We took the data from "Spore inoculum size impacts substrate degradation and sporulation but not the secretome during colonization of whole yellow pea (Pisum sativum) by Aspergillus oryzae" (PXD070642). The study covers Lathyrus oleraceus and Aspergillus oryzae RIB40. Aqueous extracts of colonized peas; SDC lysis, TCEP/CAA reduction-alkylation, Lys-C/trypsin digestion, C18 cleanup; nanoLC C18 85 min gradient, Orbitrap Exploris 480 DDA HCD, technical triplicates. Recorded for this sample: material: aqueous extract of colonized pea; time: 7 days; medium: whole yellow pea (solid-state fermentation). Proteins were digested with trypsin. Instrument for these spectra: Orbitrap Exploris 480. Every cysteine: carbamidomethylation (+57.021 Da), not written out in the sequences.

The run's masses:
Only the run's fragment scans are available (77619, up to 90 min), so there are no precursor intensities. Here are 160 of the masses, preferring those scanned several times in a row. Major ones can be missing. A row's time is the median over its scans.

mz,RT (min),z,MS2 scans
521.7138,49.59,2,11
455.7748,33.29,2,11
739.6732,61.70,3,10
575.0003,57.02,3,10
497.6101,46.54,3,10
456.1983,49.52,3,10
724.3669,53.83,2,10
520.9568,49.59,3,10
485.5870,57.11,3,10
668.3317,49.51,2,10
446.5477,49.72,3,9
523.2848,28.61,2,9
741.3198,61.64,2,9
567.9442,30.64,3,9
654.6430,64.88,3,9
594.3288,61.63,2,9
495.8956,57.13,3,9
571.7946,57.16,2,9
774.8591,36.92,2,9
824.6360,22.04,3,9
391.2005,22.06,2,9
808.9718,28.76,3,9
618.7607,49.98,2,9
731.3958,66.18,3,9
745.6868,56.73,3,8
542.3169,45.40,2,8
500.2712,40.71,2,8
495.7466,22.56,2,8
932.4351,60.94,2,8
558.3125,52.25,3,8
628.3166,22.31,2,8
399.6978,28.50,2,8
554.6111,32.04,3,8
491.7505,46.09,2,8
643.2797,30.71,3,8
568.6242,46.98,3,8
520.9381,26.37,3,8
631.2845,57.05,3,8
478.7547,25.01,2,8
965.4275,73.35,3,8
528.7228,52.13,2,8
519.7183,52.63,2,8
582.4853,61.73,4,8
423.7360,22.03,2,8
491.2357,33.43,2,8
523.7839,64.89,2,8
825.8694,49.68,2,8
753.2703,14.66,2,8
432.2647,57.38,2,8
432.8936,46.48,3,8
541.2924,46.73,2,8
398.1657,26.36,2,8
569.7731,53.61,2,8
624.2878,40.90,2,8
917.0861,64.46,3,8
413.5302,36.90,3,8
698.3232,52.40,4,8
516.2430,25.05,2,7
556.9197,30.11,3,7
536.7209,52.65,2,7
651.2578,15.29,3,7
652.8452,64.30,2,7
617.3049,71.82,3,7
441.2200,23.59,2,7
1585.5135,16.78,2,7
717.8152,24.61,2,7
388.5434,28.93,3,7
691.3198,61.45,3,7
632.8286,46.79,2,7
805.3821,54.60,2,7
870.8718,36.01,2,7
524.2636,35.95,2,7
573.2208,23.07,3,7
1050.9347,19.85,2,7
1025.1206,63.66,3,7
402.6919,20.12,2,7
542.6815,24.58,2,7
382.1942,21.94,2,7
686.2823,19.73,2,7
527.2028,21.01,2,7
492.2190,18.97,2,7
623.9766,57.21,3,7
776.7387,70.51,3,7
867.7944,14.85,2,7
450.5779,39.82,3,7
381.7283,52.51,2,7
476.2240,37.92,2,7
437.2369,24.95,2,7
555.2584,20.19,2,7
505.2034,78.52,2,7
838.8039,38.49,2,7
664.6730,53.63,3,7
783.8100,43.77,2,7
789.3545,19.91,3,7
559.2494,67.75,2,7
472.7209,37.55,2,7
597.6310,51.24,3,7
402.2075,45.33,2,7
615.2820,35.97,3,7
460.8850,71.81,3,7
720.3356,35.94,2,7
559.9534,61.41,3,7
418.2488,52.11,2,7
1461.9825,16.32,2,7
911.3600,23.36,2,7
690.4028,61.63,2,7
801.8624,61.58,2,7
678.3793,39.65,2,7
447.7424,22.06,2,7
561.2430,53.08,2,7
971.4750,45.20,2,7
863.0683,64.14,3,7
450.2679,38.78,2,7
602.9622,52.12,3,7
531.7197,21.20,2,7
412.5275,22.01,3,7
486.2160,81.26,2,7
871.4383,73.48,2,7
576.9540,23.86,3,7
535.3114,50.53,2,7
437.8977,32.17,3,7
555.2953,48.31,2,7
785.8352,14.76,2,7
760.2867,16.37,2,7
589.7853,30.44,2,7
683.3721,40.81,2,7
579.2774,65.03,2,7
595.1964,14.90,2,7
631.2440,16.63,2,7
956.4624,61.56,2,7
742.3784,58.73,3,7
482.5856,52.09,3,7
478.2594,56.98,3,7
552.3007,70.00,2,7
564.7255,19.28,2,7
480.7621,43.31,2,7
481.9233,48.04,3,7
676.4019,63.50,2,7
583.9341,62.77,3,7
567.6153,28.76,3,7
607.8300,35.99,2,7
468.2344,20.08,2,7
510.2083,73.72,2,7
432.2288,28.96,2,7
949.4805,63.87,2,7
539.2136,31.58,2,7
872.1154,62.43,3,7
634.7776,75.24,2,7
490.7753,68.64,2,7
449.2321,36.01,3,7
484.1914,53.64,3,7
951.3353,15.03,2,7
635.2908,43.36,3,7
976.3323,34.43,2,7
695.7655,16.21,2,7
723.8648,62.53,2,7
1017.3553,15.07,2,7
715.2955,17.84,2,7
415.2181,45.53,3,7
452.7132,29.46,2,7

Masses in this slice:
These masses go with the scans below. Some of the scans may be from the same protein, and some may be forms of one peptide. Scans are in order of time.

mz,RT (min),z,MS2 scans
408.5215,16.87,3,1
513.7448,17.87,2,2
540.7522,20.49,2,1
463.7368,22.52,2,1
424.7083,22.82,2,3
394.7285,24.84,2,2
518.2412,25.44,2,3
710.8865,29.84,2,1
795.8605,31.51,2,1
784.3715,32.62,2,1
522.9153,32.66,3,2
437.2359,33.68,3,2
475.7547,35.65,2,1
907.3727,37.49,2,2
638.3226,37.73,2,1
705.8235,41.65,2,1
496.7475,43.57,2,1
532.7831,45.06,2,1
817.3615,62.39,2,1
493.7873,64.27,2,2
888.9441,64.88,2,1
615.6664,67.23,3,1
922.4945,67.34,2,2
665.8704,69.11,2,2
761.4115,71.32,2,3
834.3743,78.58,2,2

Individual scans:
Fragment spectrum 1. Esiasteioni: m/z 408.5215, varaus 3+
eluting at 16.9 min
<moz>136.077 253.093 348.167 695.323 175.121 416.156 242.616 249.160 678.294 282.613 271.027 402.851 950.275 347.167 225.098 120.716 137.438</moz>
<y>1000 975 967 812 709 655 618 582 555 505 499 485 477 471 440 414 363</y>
Peak identities: 136.08 (imm Y) | 175.12 (y1) | 225.10 (a2) | 242.62 (y4^2) | 253.09 (b2) | 347.17 (y3) | 348.17 (y6^2) | 402.85 (parent-NH3^3) | 416.16 (b3) | 678.29 (y6-NH3) | 695.32 (y6)
Candidate peptides:
#1 DHYLPNHGDR, 0.99
From: DNA, SC102 (AO090102000588, Q2UA10)

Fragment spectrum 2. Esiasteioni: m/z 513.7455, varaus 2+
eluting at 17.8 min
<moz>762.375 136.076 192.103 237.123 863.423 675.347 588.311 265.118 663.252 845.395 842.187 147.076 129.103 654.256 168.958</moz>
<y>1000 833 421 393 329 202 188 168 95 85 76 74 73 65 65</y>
Peak identities: 136.08 (imm Y) | 237.12 (a2) | 265.12 (b2) | 588.31 (y5) | 675.35 (y6) | 762.38 (y7) | 863.42 (y8)
Candidate peptides:
#1 YTSSGENIR, 0.95
From: DNA, SC102 (AO090102000263, Q2UAS3)

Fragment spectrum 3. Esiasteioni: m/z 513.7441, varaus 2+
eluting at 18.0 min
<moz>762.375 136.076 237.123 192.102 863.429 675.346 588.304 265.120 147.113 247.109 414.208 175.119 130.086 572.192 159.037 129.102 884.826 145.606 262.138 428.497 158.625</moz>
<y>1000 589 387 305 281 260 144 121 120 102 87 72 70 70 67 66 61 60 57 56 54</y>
The same precursor as scan 2 and at about the same time. The peaks in common include scan 2's b2, y5, y6, y7 and y8.
Peak identities: 136.08 (imm Y) | 175.12 (y1) | 237.12 (a2) | 247.11 (b2-H2O) | 265.12 (b2) | 588.30 (y5) | 675.35 (y6) | 762.38 (y7) | 863.43 (y8)
Candidate peptides:
#1 YTSSGENIR, 0.99
From: DNA, SC102 (AO090102000263, Q2UAS3)

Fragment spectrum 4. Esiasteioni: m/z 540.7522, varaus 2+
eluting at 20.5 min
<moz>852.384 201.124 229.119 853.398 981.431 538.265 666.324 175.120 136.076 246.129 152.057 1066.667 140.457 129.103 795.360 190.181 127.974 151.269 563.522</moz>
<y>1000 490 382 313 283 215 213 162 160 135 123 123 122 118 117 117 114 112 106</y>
Peak identities: 136.08 (imm Y) | 175.12 (y1) | 201.12 (a2) | 229.12 (b2) | 538.27 (y4) | 666.32 (y5) | 795.36 (y6) | 852.38 (y7) | 981.43 (y8)
Candidate peptides:
#1 VEGEQYAER, 0.99
From: DNA, SC102 (AO090102000588, Q2UA10)

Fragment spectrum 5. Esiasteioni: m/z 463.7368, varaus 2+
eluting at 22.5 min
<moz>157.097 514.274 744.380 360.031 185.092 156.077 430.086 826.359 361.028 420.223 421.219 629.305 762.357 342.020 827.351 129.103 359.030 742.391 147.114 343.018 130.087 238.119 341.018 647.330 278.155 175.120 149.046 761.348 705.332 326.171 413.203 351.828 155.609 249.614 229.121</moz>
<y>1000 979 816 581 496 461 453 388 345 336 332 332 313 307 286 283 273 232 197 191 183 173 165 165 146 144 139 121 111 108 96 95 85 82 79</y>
Peak identities: 157.10 (a2) | 175.12 (y1) | 185.09 (b2) | 326.17 (PLD internal) | 413.20 (b4) | 420.22 (y7^2) | 514.27 (y4) | 629.31 (y5) | 742.39 (y6)
Candidate peptides:
#1 SPLDPQNR, 0.90
From: DNA, SC124 (AO090124000048, Q2U767)

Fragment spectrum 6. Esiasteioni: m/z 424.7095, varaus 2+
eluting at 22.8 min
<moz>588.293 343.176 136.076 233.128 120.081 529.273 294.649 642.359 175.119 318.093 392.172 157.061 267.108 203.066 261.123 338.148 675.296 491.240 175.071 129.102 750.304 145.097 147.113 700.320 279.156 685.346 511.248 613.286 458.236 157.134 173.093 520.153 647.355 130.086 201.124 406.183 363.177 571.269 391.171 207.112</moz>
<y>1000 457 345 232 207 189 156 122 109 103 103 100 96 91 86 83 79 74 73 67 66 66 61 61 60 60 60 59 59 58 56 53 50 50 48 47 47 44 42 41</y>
Peak identities: no ion series assigned
Candidate peptides: unknown

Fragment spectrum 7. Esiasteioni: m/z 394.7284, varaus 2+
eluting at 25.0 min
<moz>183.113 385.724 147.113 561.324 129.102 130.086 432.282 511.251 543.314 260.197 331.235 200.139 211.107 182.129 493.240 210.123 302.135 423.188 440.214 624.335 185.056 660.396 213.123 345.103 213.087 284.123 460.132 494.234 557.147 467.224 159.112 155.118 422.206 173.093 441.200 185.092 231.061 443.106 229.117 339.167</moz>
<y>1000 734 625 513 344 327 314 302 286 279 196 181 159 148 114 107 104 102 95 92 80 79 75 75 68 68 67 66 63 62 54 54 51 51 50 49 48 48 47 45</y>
Peak identities: 129.10 (y1-H2O) | 130.09 (y1-NH3) | 147.11 (y1) | 200.14 (a2) | 210.12 (b2-H2O) | 211.11 (b2-NH3) | 260.20 (y2) | 284.12 (TEA-H2O internal) | 302.14 (TEA internal) | 331.24 (y3) | 385.72 (parent-H2O^2) | 440.21 (b4-H2O) | 441.20 (b4-NH3) | 511.25 (b5-H2O) | 543.31 (y5-H2O) | 561.32 (y5) | 624.34 (b6-H2O) | 660.40 (y6)
Candidate peptides:
#1 QVTEALK, 0.85
#2 QVETALK, 0.05
The order of two neighbouring residues is in doubt.
From: [histone H3]-lysine(4) N-trimethyltransferase (KIW84_014164, A0A9D5GZ21, Pisum sativum)

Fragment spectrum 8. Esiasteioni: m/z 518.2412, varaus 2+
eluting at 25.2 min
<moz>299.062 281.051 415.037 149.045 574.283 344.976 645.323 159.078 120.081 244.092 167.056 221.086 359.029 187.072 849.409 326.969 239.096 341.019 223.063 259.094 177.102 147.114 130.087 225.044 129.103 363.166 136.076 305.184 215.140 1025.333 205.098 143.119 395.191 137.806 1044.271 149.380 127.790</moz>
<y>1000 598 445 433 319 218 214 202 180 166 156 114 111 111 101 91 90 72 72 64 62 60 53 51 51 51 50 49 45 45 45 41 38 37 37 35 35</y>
Peak identities: 120.08 (imm F) | 129.10 (y1-H2O) | 130.09 (y1-NH3) | 147.11 (y1) | 159.08 (a2) | 187.07 (b2) | 244.09 (b3) | 305.18 (y3) | 574.28 (y6) | 645.32 (y7) | 849.41 (y9)
Candidate peptides:
#1 DAGFAPGDSAK, 0.99
From: Cytochrome c (AO090026000267, Q2UFB7)

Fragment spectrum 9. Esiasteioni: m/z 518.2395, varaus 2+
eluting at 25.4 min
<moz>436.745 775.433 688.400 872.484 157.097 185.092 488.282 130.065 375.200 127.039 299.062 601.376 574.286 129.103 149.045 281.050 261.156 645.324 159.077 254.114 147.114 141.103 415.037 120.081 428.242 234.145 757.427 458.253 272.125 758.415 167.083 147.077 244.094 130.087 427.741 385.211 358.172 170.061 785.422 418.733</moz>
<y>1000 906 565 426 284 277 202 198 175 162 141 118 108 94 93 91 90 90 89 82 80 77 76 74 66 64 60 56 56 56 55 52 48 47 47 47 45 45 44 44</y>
Same precursor as scan 8 and at about the same time. Recurring here: that scan's b3, y1, y6 and y7.
Peak identities: 120.08 (imm F) | 129.10 (y1-H2O) | 130.09 (y1-NH3) | 147.11 (y1) | 159.08 (a2) | 244.09 (b3) | 574.29 (y6) | 645.32 (y7)
Candidate peptides:
#1 DAGFAPGDSAK, 0.80
From: Cytochrome c (AO090026000267, Q2UFB7), if the peptide is right

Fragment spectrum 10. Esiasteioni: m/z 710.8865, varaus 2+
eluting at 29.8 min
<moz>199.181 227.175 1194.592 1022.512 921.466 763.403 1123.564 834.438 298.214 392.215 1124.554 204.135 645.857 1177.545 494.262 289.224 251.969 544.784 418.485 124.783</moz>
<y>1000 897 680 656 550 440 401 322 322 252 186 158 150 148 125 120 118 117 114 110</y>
Peak identities: 199.18 (a2) | 204.14 (y2) | 227.18 (b2) | 298.21 (b3) | 392.22 (y4) | 763.40 (y8) | 834.44 (y9) | 921.47 (y10) | 1022.51 (y11) | 1123.56 (y12) | 1194.59 (y13)
Candidate peptides:
#1 LLATTSAGNTVSTGK, 0.99
From: DNA, SC102 (AO090102000263, Q2UAS3)

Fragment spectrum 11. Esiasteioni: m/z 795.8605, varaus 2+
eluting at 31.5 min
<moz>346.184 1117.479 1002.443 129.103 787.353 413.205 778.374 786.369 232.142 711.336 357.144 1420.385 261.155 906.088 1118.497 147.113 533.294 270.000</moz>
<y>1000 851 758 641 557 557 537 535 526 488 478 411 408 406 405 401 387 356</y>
Peak identities: 129.10 (y1-H2O) | 147.11 (y1) | 261.16 (y2) | 357.14 (b4-NH3) | 711.34 (y6) | 1002.44 (y9) | 1117.48 (y10)
Candidate peptides:
#1 QTGSVDGYAYTDANK at M+1, 0.90
From: Cytochrome c (AO090026000267, Q2UFB7)

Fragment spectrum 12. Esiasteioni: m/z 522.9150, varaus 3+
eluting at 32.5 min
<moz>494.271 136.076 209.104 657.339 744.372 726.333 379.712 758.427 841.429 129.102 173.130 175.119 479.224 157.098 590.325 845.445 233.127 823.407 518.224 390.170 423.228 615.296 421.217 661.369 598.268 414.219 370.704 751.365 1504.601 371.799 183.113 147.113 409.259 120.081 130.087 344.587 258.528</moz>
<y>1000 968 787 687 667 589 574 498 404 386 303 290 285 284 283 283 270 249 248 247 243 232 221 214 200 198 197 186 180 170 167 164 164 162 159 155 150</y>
Peak identities: 129.10 (GV-CO internal) | 136.08 (imm Y) | 157.10 (GV internal) | 175.12 (y1) | 209.10 (b2) | 390.17 (PYE internal) | 421.22 (y7^2) | 494.27 (y4) | 518.22 (PYEQ internal) | 598.27 (b5) | 615.30 (b11^2) | 657.34 (y5) | 726.33 (b6) | 744.37 (y6) | 823.41 (y7-H2O) | 841.43 (y7)
Candidate peptides:
#1 AHPYEQPSYGVYR, 0.99
From: ATP phosphoribosyltransferase (AO090009000214, Q2UUR0)

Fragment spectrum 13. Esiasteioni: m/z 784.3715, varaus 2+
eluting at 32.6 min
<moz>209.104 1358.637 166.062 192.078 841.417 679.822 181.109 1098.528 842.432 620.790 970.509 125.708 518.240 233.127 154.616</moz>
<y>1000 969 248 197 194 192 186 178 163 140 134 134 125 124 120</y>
Peak identities: 181.11 (a2) | 209.10 (b2) | 679.82 (y11^2) | 841.42 (y7) | 1098.53 (y9) | 1358.64 (y11)
Candidate peptides:
#1 AHPYEQPSYGVYR at M+1, 0.85
From: ATP phosphoribosyltransferase (AO090009000214, Q2UUR0)

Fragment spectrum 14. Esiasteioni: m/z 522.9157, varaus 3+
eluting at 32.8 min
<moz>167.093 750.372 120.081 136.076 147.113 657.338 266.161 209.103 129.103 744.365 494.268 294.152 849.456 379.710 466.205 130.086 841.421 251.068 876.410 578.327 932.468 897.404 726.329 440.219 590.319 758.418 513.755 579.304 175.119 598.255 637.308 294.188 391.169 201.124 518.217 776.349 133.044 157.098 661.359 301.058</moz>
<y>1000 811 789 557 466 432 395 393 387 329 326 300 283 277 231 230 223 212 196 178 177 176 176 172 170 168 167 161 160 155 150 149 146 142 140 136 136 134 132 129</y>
Same precursor as scan 12 and at about the same time. Shared peaks include scan 12's b2, b5, b6, y1, y4, y5, y6 and y7.
Peak identities: 136.08 (imm Y) | 175.12 (y1) | 209.10 (b2) | 494.27 (y4) | 598.26 (b5) | 657.34 (y5) | 726.33 (b6) | 744.37 (y6) | 841.42 (y7)
Candidate peptides:
#1 AHPYEQPSYGVYR, 0.99
From: ATP phosphoribosyltransferase (AO090009000214, Q2UUR0)

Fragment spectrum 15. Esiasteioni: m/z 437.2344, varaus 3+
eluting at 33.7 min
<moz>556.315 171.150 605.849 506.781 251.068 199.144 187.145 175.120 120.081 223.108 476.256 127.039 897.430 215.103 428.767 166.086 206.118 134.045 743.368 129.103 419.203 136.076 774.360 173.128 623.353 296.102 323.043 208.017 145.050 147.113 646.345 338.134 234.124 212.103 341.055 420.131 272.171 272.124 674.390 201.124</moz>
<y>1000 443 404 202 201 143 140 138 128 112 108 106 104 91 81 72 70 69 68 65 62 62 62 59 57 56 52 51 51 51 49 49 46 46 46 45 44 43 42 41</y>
Peak identities: no ion series assigned
Candidate peptides: no confident match

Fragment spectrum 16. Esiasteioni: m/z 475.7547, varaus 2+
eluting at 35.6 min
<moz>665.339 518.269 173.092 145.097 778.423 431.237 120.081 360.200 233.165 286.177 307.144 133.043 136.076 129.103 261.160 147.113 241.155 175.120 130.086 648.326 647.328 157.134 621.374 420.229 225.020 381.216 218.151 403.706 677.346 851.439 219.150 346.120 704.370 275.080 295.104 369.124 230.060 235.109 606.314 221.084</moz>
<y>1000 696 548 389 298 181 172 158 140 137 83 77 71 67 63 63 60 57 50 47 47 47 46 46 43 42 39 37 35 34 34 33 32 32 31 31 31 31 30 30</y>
Peak identities: 120.08 (imm F) | 145.10 (a2) | 173.09 (b2) | 175.12 (y1) | 233.17 (IF-CO internal) | 235.11 (FS internal) | 261.16 (IF internal) | 286.18 (b3) | 360.20 (y4) | 431.24 (y5) | 518.27 (y6) | 647.33 (y7-H2O) | 665.34 (y7) | 778.42 (y8)
Candidate peptides:
#1 TAIFSAGAGR, 0.99
From: ATP phosphoribosyltransferase (AO090009000214, Q2UUR0)

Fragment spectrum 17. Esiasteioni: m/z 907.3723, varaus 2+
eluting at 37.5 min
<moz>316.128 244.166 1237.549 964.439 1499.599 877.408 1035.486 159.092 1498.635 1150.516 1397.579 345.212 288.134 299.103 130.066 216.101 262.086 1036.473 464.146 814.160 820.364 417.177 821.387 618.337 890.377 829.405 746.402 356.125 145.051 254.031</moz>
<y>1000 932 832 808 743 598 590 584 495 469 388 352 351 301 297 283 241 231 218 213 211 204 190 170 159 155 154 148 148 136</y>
Peak identities: 159.09 (imm W) | 216.10 (ASG internal) | 244.17 (y2) | 262.09 (TC internal) | 288.13 (a2) | 316.13 (b2) | 345.21 (y3) | 417.18 (b3) | 464.15 (TCSD internal) | 618.34 (y5) | 877.41 (y8) | 964.44 (y9) | 1035.49 (y10) | 1150.52 (y11) | 1237.55 (y12) | 1397.58 (y13) | 1498.64 (y14)
Candidate peptides:
#1 WETCSDASGSDCLTPK, 0.99
From: DNA, SC102 (AO090102000263, Q2UAS3)

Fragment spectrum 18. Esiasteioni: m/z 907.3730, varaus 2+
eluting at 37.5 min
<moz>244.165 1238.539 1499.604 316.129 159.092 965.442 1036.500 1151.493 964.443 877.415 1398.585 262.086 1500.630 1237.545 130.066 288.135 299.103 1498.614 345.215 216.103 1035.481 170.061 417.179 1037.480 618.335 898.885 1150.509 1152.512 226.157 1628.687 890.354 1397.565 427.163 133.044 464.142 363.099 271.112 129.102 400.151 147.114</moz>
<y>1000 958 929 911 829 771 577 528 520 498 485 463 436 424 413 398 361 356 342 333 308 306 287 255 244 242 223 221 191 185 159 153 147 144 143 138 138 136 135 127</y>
Same precursor as scan 17 and at about the same time. Recurring here: that scan's y5, y8, y9, y10, y11, y12, y13 and y14.
Peak identities: 129.10 (y1-H2O) | 133.04 (imm C(cam)) | 147.11 (y1) | 159.09 (imm W) | 226.16 (y2-H2O) | 244.17 (y2) | 262.09 (TC internal) | 288.14 (a2) | 316.13 (b2) | 345.22 (y3) | 363.10 (CSD internal) | 417.18 (b3) | 618.34 (y5) | 877.42 (y8) | 964.44 (y9) | 1035.48 (y10) | 1150.51 (y11) | 1237.55 (y12) | 1397.57 (y13) | 1498.61 (y14)
Candidate peptides:
#1 WETCSDASGSDCLTPK, 0.99
From: DNA, SC102 (AO090102000263, Q2UAS3)

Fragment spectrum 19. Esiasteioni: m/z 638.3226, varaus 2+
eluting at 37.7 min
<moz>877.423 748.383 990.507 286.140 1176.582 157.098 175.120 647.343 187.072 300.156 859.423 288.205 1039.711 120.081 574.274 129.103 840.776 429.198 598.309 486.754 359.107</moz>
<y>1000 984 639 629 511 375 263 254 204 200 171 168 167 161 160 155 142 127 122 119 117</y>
Peak identities: 129.10 (a2) | 157.10 (b2) | 175.12 (y1) | 187.07 (GE internal) | 286.14 (b3) | 288.21 (y2) | 300.16 (GEL internal) | 429.20 (GELE internal) | 486.75 (y8-H2O^2) | 647.34 (y5) | 748.38 (y6) | 859.42 (y7-H2O) | 877.42 (y7) | 990.51 (y8) | 1176.58 (y10)
Candidate peptides:
#1 VGELETTEEIR, 0.99
From: ATP phosphoribosyltransferase (AO090009000214, Q2UUR0)

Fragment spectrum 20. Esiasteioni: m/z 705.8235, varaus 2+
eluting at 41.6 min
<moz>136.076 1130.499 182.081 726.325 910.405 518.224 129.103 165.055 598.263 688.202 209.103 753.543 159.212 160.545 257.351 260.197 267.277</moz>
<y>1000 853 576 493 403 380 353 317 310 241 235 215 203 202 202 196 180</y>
Against scan 12, the neutral mass is about 156.09 Da lighter. The peaks in common include scan 12's b2, b5 and b6.
Peak identities: 136.08 (imm Y) | 182.08 (y1) | 209.10 (b2) | 518.22 (PYEQ internal) | 598.26 (b5) | 726.33 (b6) | 910.41 (b8) | 1130.50 (b10)
Candidate peptides:
#1 AHPYEQPSYGVY, 0.99
From: ATP phosphoribosyltransferase (AO090009000214, Q2UUR0)

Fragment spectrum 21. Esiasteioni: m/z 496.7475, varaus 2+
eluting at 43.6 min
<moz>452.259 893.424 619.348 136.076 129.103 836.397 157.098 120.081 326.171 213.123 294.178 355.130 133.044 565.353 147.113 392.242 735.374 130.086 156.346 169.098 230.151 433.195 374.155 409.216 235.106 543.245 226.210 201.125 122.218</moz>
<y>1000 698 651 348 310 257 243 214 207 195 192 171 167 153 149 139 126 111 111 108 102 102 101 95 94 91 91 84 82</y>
Peak identities: 120.08 (imm F) | 129.10 (a2) | 130.09 (y1-NH3) | 133.04 (imm C(cam)) | 147.11 (y1) | 157.10 (b2) | 294.18 (y2) | 326.17 (PLD internal) | 374.16 (b4) | 409.22 (y3) | 619.35 (y5) | 836.40 (y7) | 893.42 (y8)
Candidate peptides:
#1 VGGCPLDFK, 0.99
From: DNA, SC124 (AO090124000048, Q2U767)

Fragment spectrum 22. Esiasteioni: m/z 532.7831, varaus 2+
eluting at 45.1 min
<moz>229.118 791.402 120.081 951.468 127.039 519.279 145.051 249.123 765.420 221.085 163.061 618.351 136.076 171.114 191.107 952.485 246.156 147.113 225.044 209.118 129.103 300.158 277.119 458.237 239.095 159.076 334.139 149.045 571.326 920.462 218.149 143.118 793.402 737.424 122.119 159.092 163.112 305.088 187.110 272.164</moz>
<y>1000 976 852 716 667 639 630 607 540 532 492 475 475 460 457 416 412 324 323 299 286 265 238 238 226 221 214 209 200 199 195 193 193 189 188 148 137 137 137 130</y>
Peak identities: 120.08 (imm F) | 129.10 (y1-H2O) | 143.12 (a2) | 147.11 (y1) | 171.11 (b2) | 218.15 (y2) | 272.16 (a3) | 300.16 (b3) | 334.14 (GEF internal) | 519.28 (y5) | 618.35 (y6) | 765.42 (y7) | 951.47 (y9)
Candidate peptides:
#1 LGEFVSDVAK, 0.95
From: DNA, SC010 (AO090010000679, Q2TW72)

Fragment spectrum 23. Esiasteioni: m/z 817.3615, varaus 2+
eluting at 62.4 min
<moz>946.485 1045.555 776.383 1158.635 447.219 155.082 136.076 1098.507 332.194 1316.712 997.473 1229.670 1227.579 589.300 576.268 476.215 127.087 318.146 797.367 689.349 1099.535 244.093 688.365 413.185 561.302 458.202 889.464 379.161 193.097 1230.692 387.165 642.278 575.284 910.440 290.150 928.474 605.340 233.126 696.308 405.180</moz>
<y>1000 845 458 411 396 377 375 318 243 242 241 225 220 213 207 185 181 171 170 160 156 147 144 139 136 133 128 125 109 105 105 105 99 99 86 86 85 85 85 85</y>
Peak identities: 136.08 (imm Y) | 244.09 (b3) | 696.31 (y5) | 797.37 (y6) | 910.44 (y7) | 997.47 (y8) | 1098.51 (y9) | 1227.58 (y10)
Candidate peptides:
#1 DAGYETSITDYWGR, 0.99
From: Lysophospholipase (AO090023000685, Q2UGW4)
Probably co-isolated: GPYSAIVGISLEDGQK (2+), giving 155.08 (b2) | 318.15 (b3) | 332.19 (y3) | 405.18 (b4) | 447.22 (y4) | 476.22 (b5) | 589.30 (b6) | 688.37 (b7) | 689.35 (y6) | 776.38 (y7) | 889.46 (y8) | 946.49 (y9) | 1045.56 (y10) | 1158.64 (y11) | 1229.67 (y12) | 1316.71 (y13)

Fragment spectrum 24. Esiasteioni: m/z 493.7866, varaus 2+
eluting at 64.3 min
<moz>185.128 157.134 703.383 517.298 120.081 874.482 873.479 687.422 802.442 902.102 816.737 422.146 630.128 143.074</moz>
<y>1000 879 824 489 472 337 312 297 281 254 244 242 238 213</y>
Peak identities: 157.13 (a2) | 185.13 (b2) | 517.30 (y5) | 703.38 (y6) | 802.44 (y7) | 873.48 (y8) | 874.48 (y8 isotope)
Candidate peptides:
#1 LAVWDALAK, 0.90
From: DNA, SC010 (AO090010000679, Q2TW72)

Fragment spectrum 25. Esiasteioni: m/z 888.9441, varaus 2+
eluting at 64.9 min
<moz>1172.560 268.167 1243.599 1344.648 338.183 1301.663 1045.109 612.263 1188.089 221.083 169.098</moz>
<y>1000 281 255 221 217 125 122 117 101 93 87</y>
Peak identities: 169.10 (AP internal) | 268.17 (b3-H2O) | 338.18 (y2) | 1172.56 (y10) | 1243.60 (y11) | 1344.65 (y12)
Candidate peptides:
#1 ATLFTAPTTATTFDYR, 0.90
From: DNA, SC005 (AO090005000078, Q2UTC1)

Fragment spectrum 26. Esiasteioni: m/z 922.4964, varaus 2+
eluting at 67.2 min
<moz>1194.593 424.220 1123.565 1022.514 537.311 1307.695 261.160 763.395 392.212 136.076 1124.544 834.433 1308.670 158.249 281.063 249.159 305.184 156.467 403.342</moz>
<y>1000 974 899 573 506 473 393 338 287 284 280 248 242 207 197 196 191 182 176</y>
Compared with scan 10, this peptide measures about 423.22 Da heavier. Recurring here: scan 10's y4, y8, y9, y11, y12 and y13.
Peak identities: 136.08 (imm Y) | 261.16 (b2) | 305.18 (y3) | 392.21 (y4) | 424.22 (b3) | 537.31 (b4) | 763.40 (y8) | 834.43 (y9) | 1022.51 (y11) | 1123.57 (y12) | 1194.59 (y13) | 1307.70 (y14)
Candidate peptides:
#1 IFYLLATTSAGNTVSTGK, 0.99
From: DNA, SC102 (AO090102000263, Q2UAS3)

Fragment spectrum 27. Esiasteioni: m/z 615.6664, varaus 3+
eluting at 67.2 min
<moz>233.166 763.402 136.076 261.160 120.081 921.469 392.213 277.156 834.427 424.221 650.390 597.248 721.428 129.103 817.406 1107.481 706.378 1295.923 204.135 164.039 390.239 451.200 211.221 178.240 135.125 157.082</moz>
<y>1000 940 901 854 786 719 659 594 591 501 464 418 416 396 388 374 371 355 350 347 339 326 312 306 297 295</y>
Peak identities: 120.08 (imm F) | 129.10 (y1-H2O) | 136.08 (imm Y) | 204.14 (y2) | 233.17 (a2) | 261.16 (b2) | 277.16 (YL internal) | 390.24 (YLL internal) | 392.21 (y4) | 424.22 (b3) | 650.39 (b5) | 706.38 (y7) | 721.43 (b6) | 763.40 (y8) | 817.41 (y9-NH3) | 834.43 (y9) | 921.47 (y10)
Candidate peptides:
#1 IFYLLATTSAGNTVSTGK at M+1, 0.99
From: DNA, SC102 (AO090102000263, Q2UAS3)

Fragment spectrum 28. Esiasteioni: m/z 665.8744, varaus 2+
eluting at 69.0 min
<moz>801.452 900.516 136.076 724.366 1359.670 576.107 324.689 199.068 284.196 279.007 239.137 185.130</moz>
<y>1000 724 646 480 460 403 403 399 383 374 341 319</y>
Peak identities: 185.13 (b2) | 284.20 (b3) | 801.45 (y7) | 900.52 (y8)
Candidate peptides:
#1 ALVM(ox)VGELDVLR, 0.90
From: DNA, SC102 (AO090102000588, Q2UA10)

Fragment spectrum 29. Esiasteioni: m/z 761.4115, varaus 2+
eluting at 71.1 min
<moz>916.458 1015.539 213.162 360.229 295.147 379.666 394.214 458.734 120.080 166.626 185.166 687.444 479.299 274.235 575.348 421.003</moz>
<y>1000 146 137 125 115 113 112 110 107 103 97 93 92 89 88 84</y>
Peak identities: 120.08 (imm F) | 185.17 (a2) | 213.16 (b2) | 295.15 (FF internal) | 360.23 (b3) | 394.21 (VFF internal) | 458.73 (y9^2) | 916.46 (y9) | 1015.54 (y10)
Candidate peptides:
#1 LVFFVPPSAVSACK, 0.90
From: ATP phosphoribosyltransferase (AO090009000214, Q2UUR0)

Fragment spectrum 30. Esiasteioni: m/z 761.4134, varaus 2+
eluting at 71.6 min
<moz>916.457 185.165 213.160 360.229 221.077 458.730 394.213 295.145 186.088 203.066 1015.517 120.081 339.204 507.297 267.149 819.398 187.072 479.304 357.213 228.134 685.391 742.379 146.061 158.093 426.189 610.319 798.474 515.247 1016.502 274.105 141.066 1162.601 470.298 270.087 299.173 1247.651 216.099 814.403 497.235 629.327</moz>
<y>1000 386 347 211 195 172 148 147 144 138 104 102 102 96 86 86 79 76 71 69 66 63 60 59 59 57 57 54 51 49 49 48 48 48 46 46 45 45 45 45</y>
The same precursor as scan 29 and at about the same time. Recurring here: that scan's b2, b3, y9, y9^2 and y10.
Peak identities: 120.08 (imm F) | 185.17 (a2) | 213.16 (b2) | 267.15 (FF-CO internal) | 295.15 (FF internal) | 360.23 (b3) | 394.21 (VFF internal) | 458.73 (y9^2) | 479.30 (a4) | 507.30 (b4) | 819.40 (y8) | 916.46 (y9) | 1015.52 (y10) | 1162.60 (y11)
Candidate peptides:
#1 LVFFVPPSAVSACK, 0.90
From: ATP phosphoribosyltransferase (AO090009000214, Q2UUR0)

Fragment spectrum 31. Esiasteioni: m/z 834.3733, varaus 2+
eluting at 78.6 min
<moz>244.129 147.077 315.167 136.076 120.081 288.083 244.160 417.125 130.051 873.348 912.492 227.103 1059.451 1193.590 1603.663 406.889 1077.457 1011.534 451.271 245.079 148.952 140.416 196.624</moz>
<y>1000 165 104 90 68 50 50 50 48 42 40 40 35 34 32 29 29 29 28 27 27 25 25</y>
Peak identities: 120.08 (imm F) | 130.05 (y1-NH3) | 136.08 (imm Y) | 147.08 (y1) | 227.10 (y2-NH3) | 244.13 (y2) | 245.08 (DE internal) | 288.08 (b3) | 315.17 (y3) | 417.13 (b4) | 873.35 (b8)
Candidate peptides:
#1 DGDEVDELGFIYAPQ, 0.99
From: DNA, SC102 (AO090102000263, Q2UAS3)

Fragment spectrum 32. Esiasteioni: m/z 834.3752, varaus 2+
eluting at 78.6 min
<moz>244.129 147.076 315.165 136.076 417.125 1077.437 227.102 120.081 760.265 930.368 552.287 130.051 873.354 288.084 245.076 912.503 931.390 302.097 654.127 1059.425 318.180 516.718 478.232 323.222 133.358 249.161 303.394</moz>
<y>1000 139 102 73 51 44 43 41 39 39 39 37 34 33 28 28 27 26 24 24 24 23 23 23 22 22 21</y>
The same precursor as scan 31 and at about the same time. The peaks in common include scan 31's b3, b4, b8, y1, y2 and y3.
Peak identities: 120.08 (imm F) | 130.05 (y1-NH3) | 136.08 (imm Y) | 147.08 (y1) | 227.10 (y2-NH3) | 244.13 (y2) | 245.08 (DE internal) | 288.08 (b3) | 302.10 (GDE internal) | 315.17 (y3) | 318.18 (LGF internal) | 417.13 (b4) | 478.23 (y4) | 760.27 (b7) | 873.35 (b8) | 930.37 (b9) | 1059.43 (b10-H2O) | 1077.44 (b10)
Candidate peptides:
#1 DGDEVDELGFIYAPQ, 0.99
From: DNA, SC102 (AO090102000263, Q2UAS3)

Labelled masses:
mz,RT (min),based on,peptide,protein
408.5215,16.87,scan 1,DHYLPNHGDR,"DNA, SC102 (Q2UA10)"
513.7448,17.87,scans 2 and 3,YTSSGENIR,"DNA, SC102 (Q2UAS3)"
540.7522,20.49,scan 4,VEGEQYAER,"DNA, SC102 (Q2UA10)"
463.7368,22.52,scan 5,SPLDPQNR,"DNA, SC124 (Q2U767)"
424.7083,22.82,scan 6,unassigned,-
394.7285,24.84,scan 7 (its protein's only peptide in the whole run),QVTEALK,[histone H3]-lysine(4) N-trimethyltransferase (A0A9D5GZ21) (rests on one peptide)
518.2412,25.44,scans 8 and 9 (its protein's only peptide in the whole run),DAGFAPGDSAK,Cytochrome c (Q2UFB7) (rests on one peptide)
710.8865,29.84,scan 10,LLATTSAGNTVSTGK,"DNA, SC102 (Q2UAS3)"
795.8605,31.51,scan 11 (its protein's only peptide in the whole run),QTGSVDGYAYTDANK at M+1,Cytochrome c (Q2UFB7) (rests on one peptide)
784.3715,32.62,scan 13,AHPYEQPSYGVYR at M+1,ATP phosphoribosyltransferase (Q2UUR0)
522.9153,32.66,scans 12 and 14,AHPYEQPSYGVYR,ATP phosphoribosyltransferase (Q2UUR0)
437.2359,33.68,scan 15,unassigned,-
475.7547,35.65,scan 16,TAIFSAGAGR,ATP phosphoribosyltransferase (Q2UUR0)
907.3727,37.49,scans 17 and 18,WETCSDASGSDCLTPK,"DNA, SC102 (Q2UAS3)"
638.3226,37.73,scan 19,VGELETTEEIR,ATP phosphoribosyltransferase (Q2UUR0)
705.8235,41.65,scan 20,AHPYEQPSYGVY,ATP phosphoribosyltransferase (Q2UUR0)
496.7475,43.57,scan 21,VGGCPLDFK,"DNA, SC124 (Q2U767)"
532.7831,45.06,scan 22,LGEFVSDVAK,"DNA, SC010 (Q2TW72)"
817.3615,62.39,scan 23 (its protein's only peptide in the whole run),DAGYETSITDYWGR,Lysophospholipase (Q2UGW4) (rests on one peptide)
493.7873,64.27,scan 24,LAVWDALAK,"DNA, SC010 (Q2TW72)"
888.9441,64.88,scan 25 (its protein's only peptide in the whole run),ATLFTAPTTATTFDYR,"DNA, SC005 (Q2UTC1) (rests on one peptide)"
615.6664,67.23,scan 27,IFYLLATTSAGNTVSTGK at M+1,"DNA, SC102 (Q2UAS3)"
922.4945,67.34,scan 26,IFYLLATTSAGNTVSTGK,"DNA, SC102 (Q2UAS3)"
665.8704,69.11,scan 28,ALVM(ox)VGELDVLR,"DNA, SC102 (Q2UA10)"
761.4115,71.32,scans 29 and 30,LVFFVPPSAVSACK,ATP phosphoribosyltransferase (Q2UUR0)
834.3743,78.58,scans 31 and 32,DGDEVDELGFIYAPQ,"DNA, SC102 (Q2UAS3)"

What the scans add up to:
- Scans 1, 4 and 28: 3 peptides of DNA, SC102 (AO090102000588, Q2UA10). These scans cover residues 241-250 and 270-290 of its 337 residues.
- Scans 2, 3, 10, 17, 18, 26, 27, 31 and 32: 5 peptides of DNA, SC102 (AO090102000263, Q2UAS3). These scans cover residues 114-129, 193-201, 384-401 and 424-438 of its 438 residues.
- Scans 5 and 21: 2 peptides of DNA, SC124 (AO090124000048, Q2U767). These scans cover residues 66-73 and 149-157 of its 255 residues.
- Scans 8 and 11: 2 peptides of Cytochrome c (AO090026000267, Q2UFB7). These scans cover residues 4-14 and 48-62 of its 112 residues. Scan 9 may belong here too.
- Scans 12, 13, 14, 16, 19, 20, 29 and 30: 5 peptides of ATP phosphoribosyltransferase (AO090009000214, Q2UUR0). These scans cover residues 7-30, 63-73 and 94-106 of its 110 residues.
- Scans 22 and 24: 2 peptides of DNA, SC010 (AO090010000679, Q2TW72). These scans cover residues 113-122 and 150-158 of its 226 residues.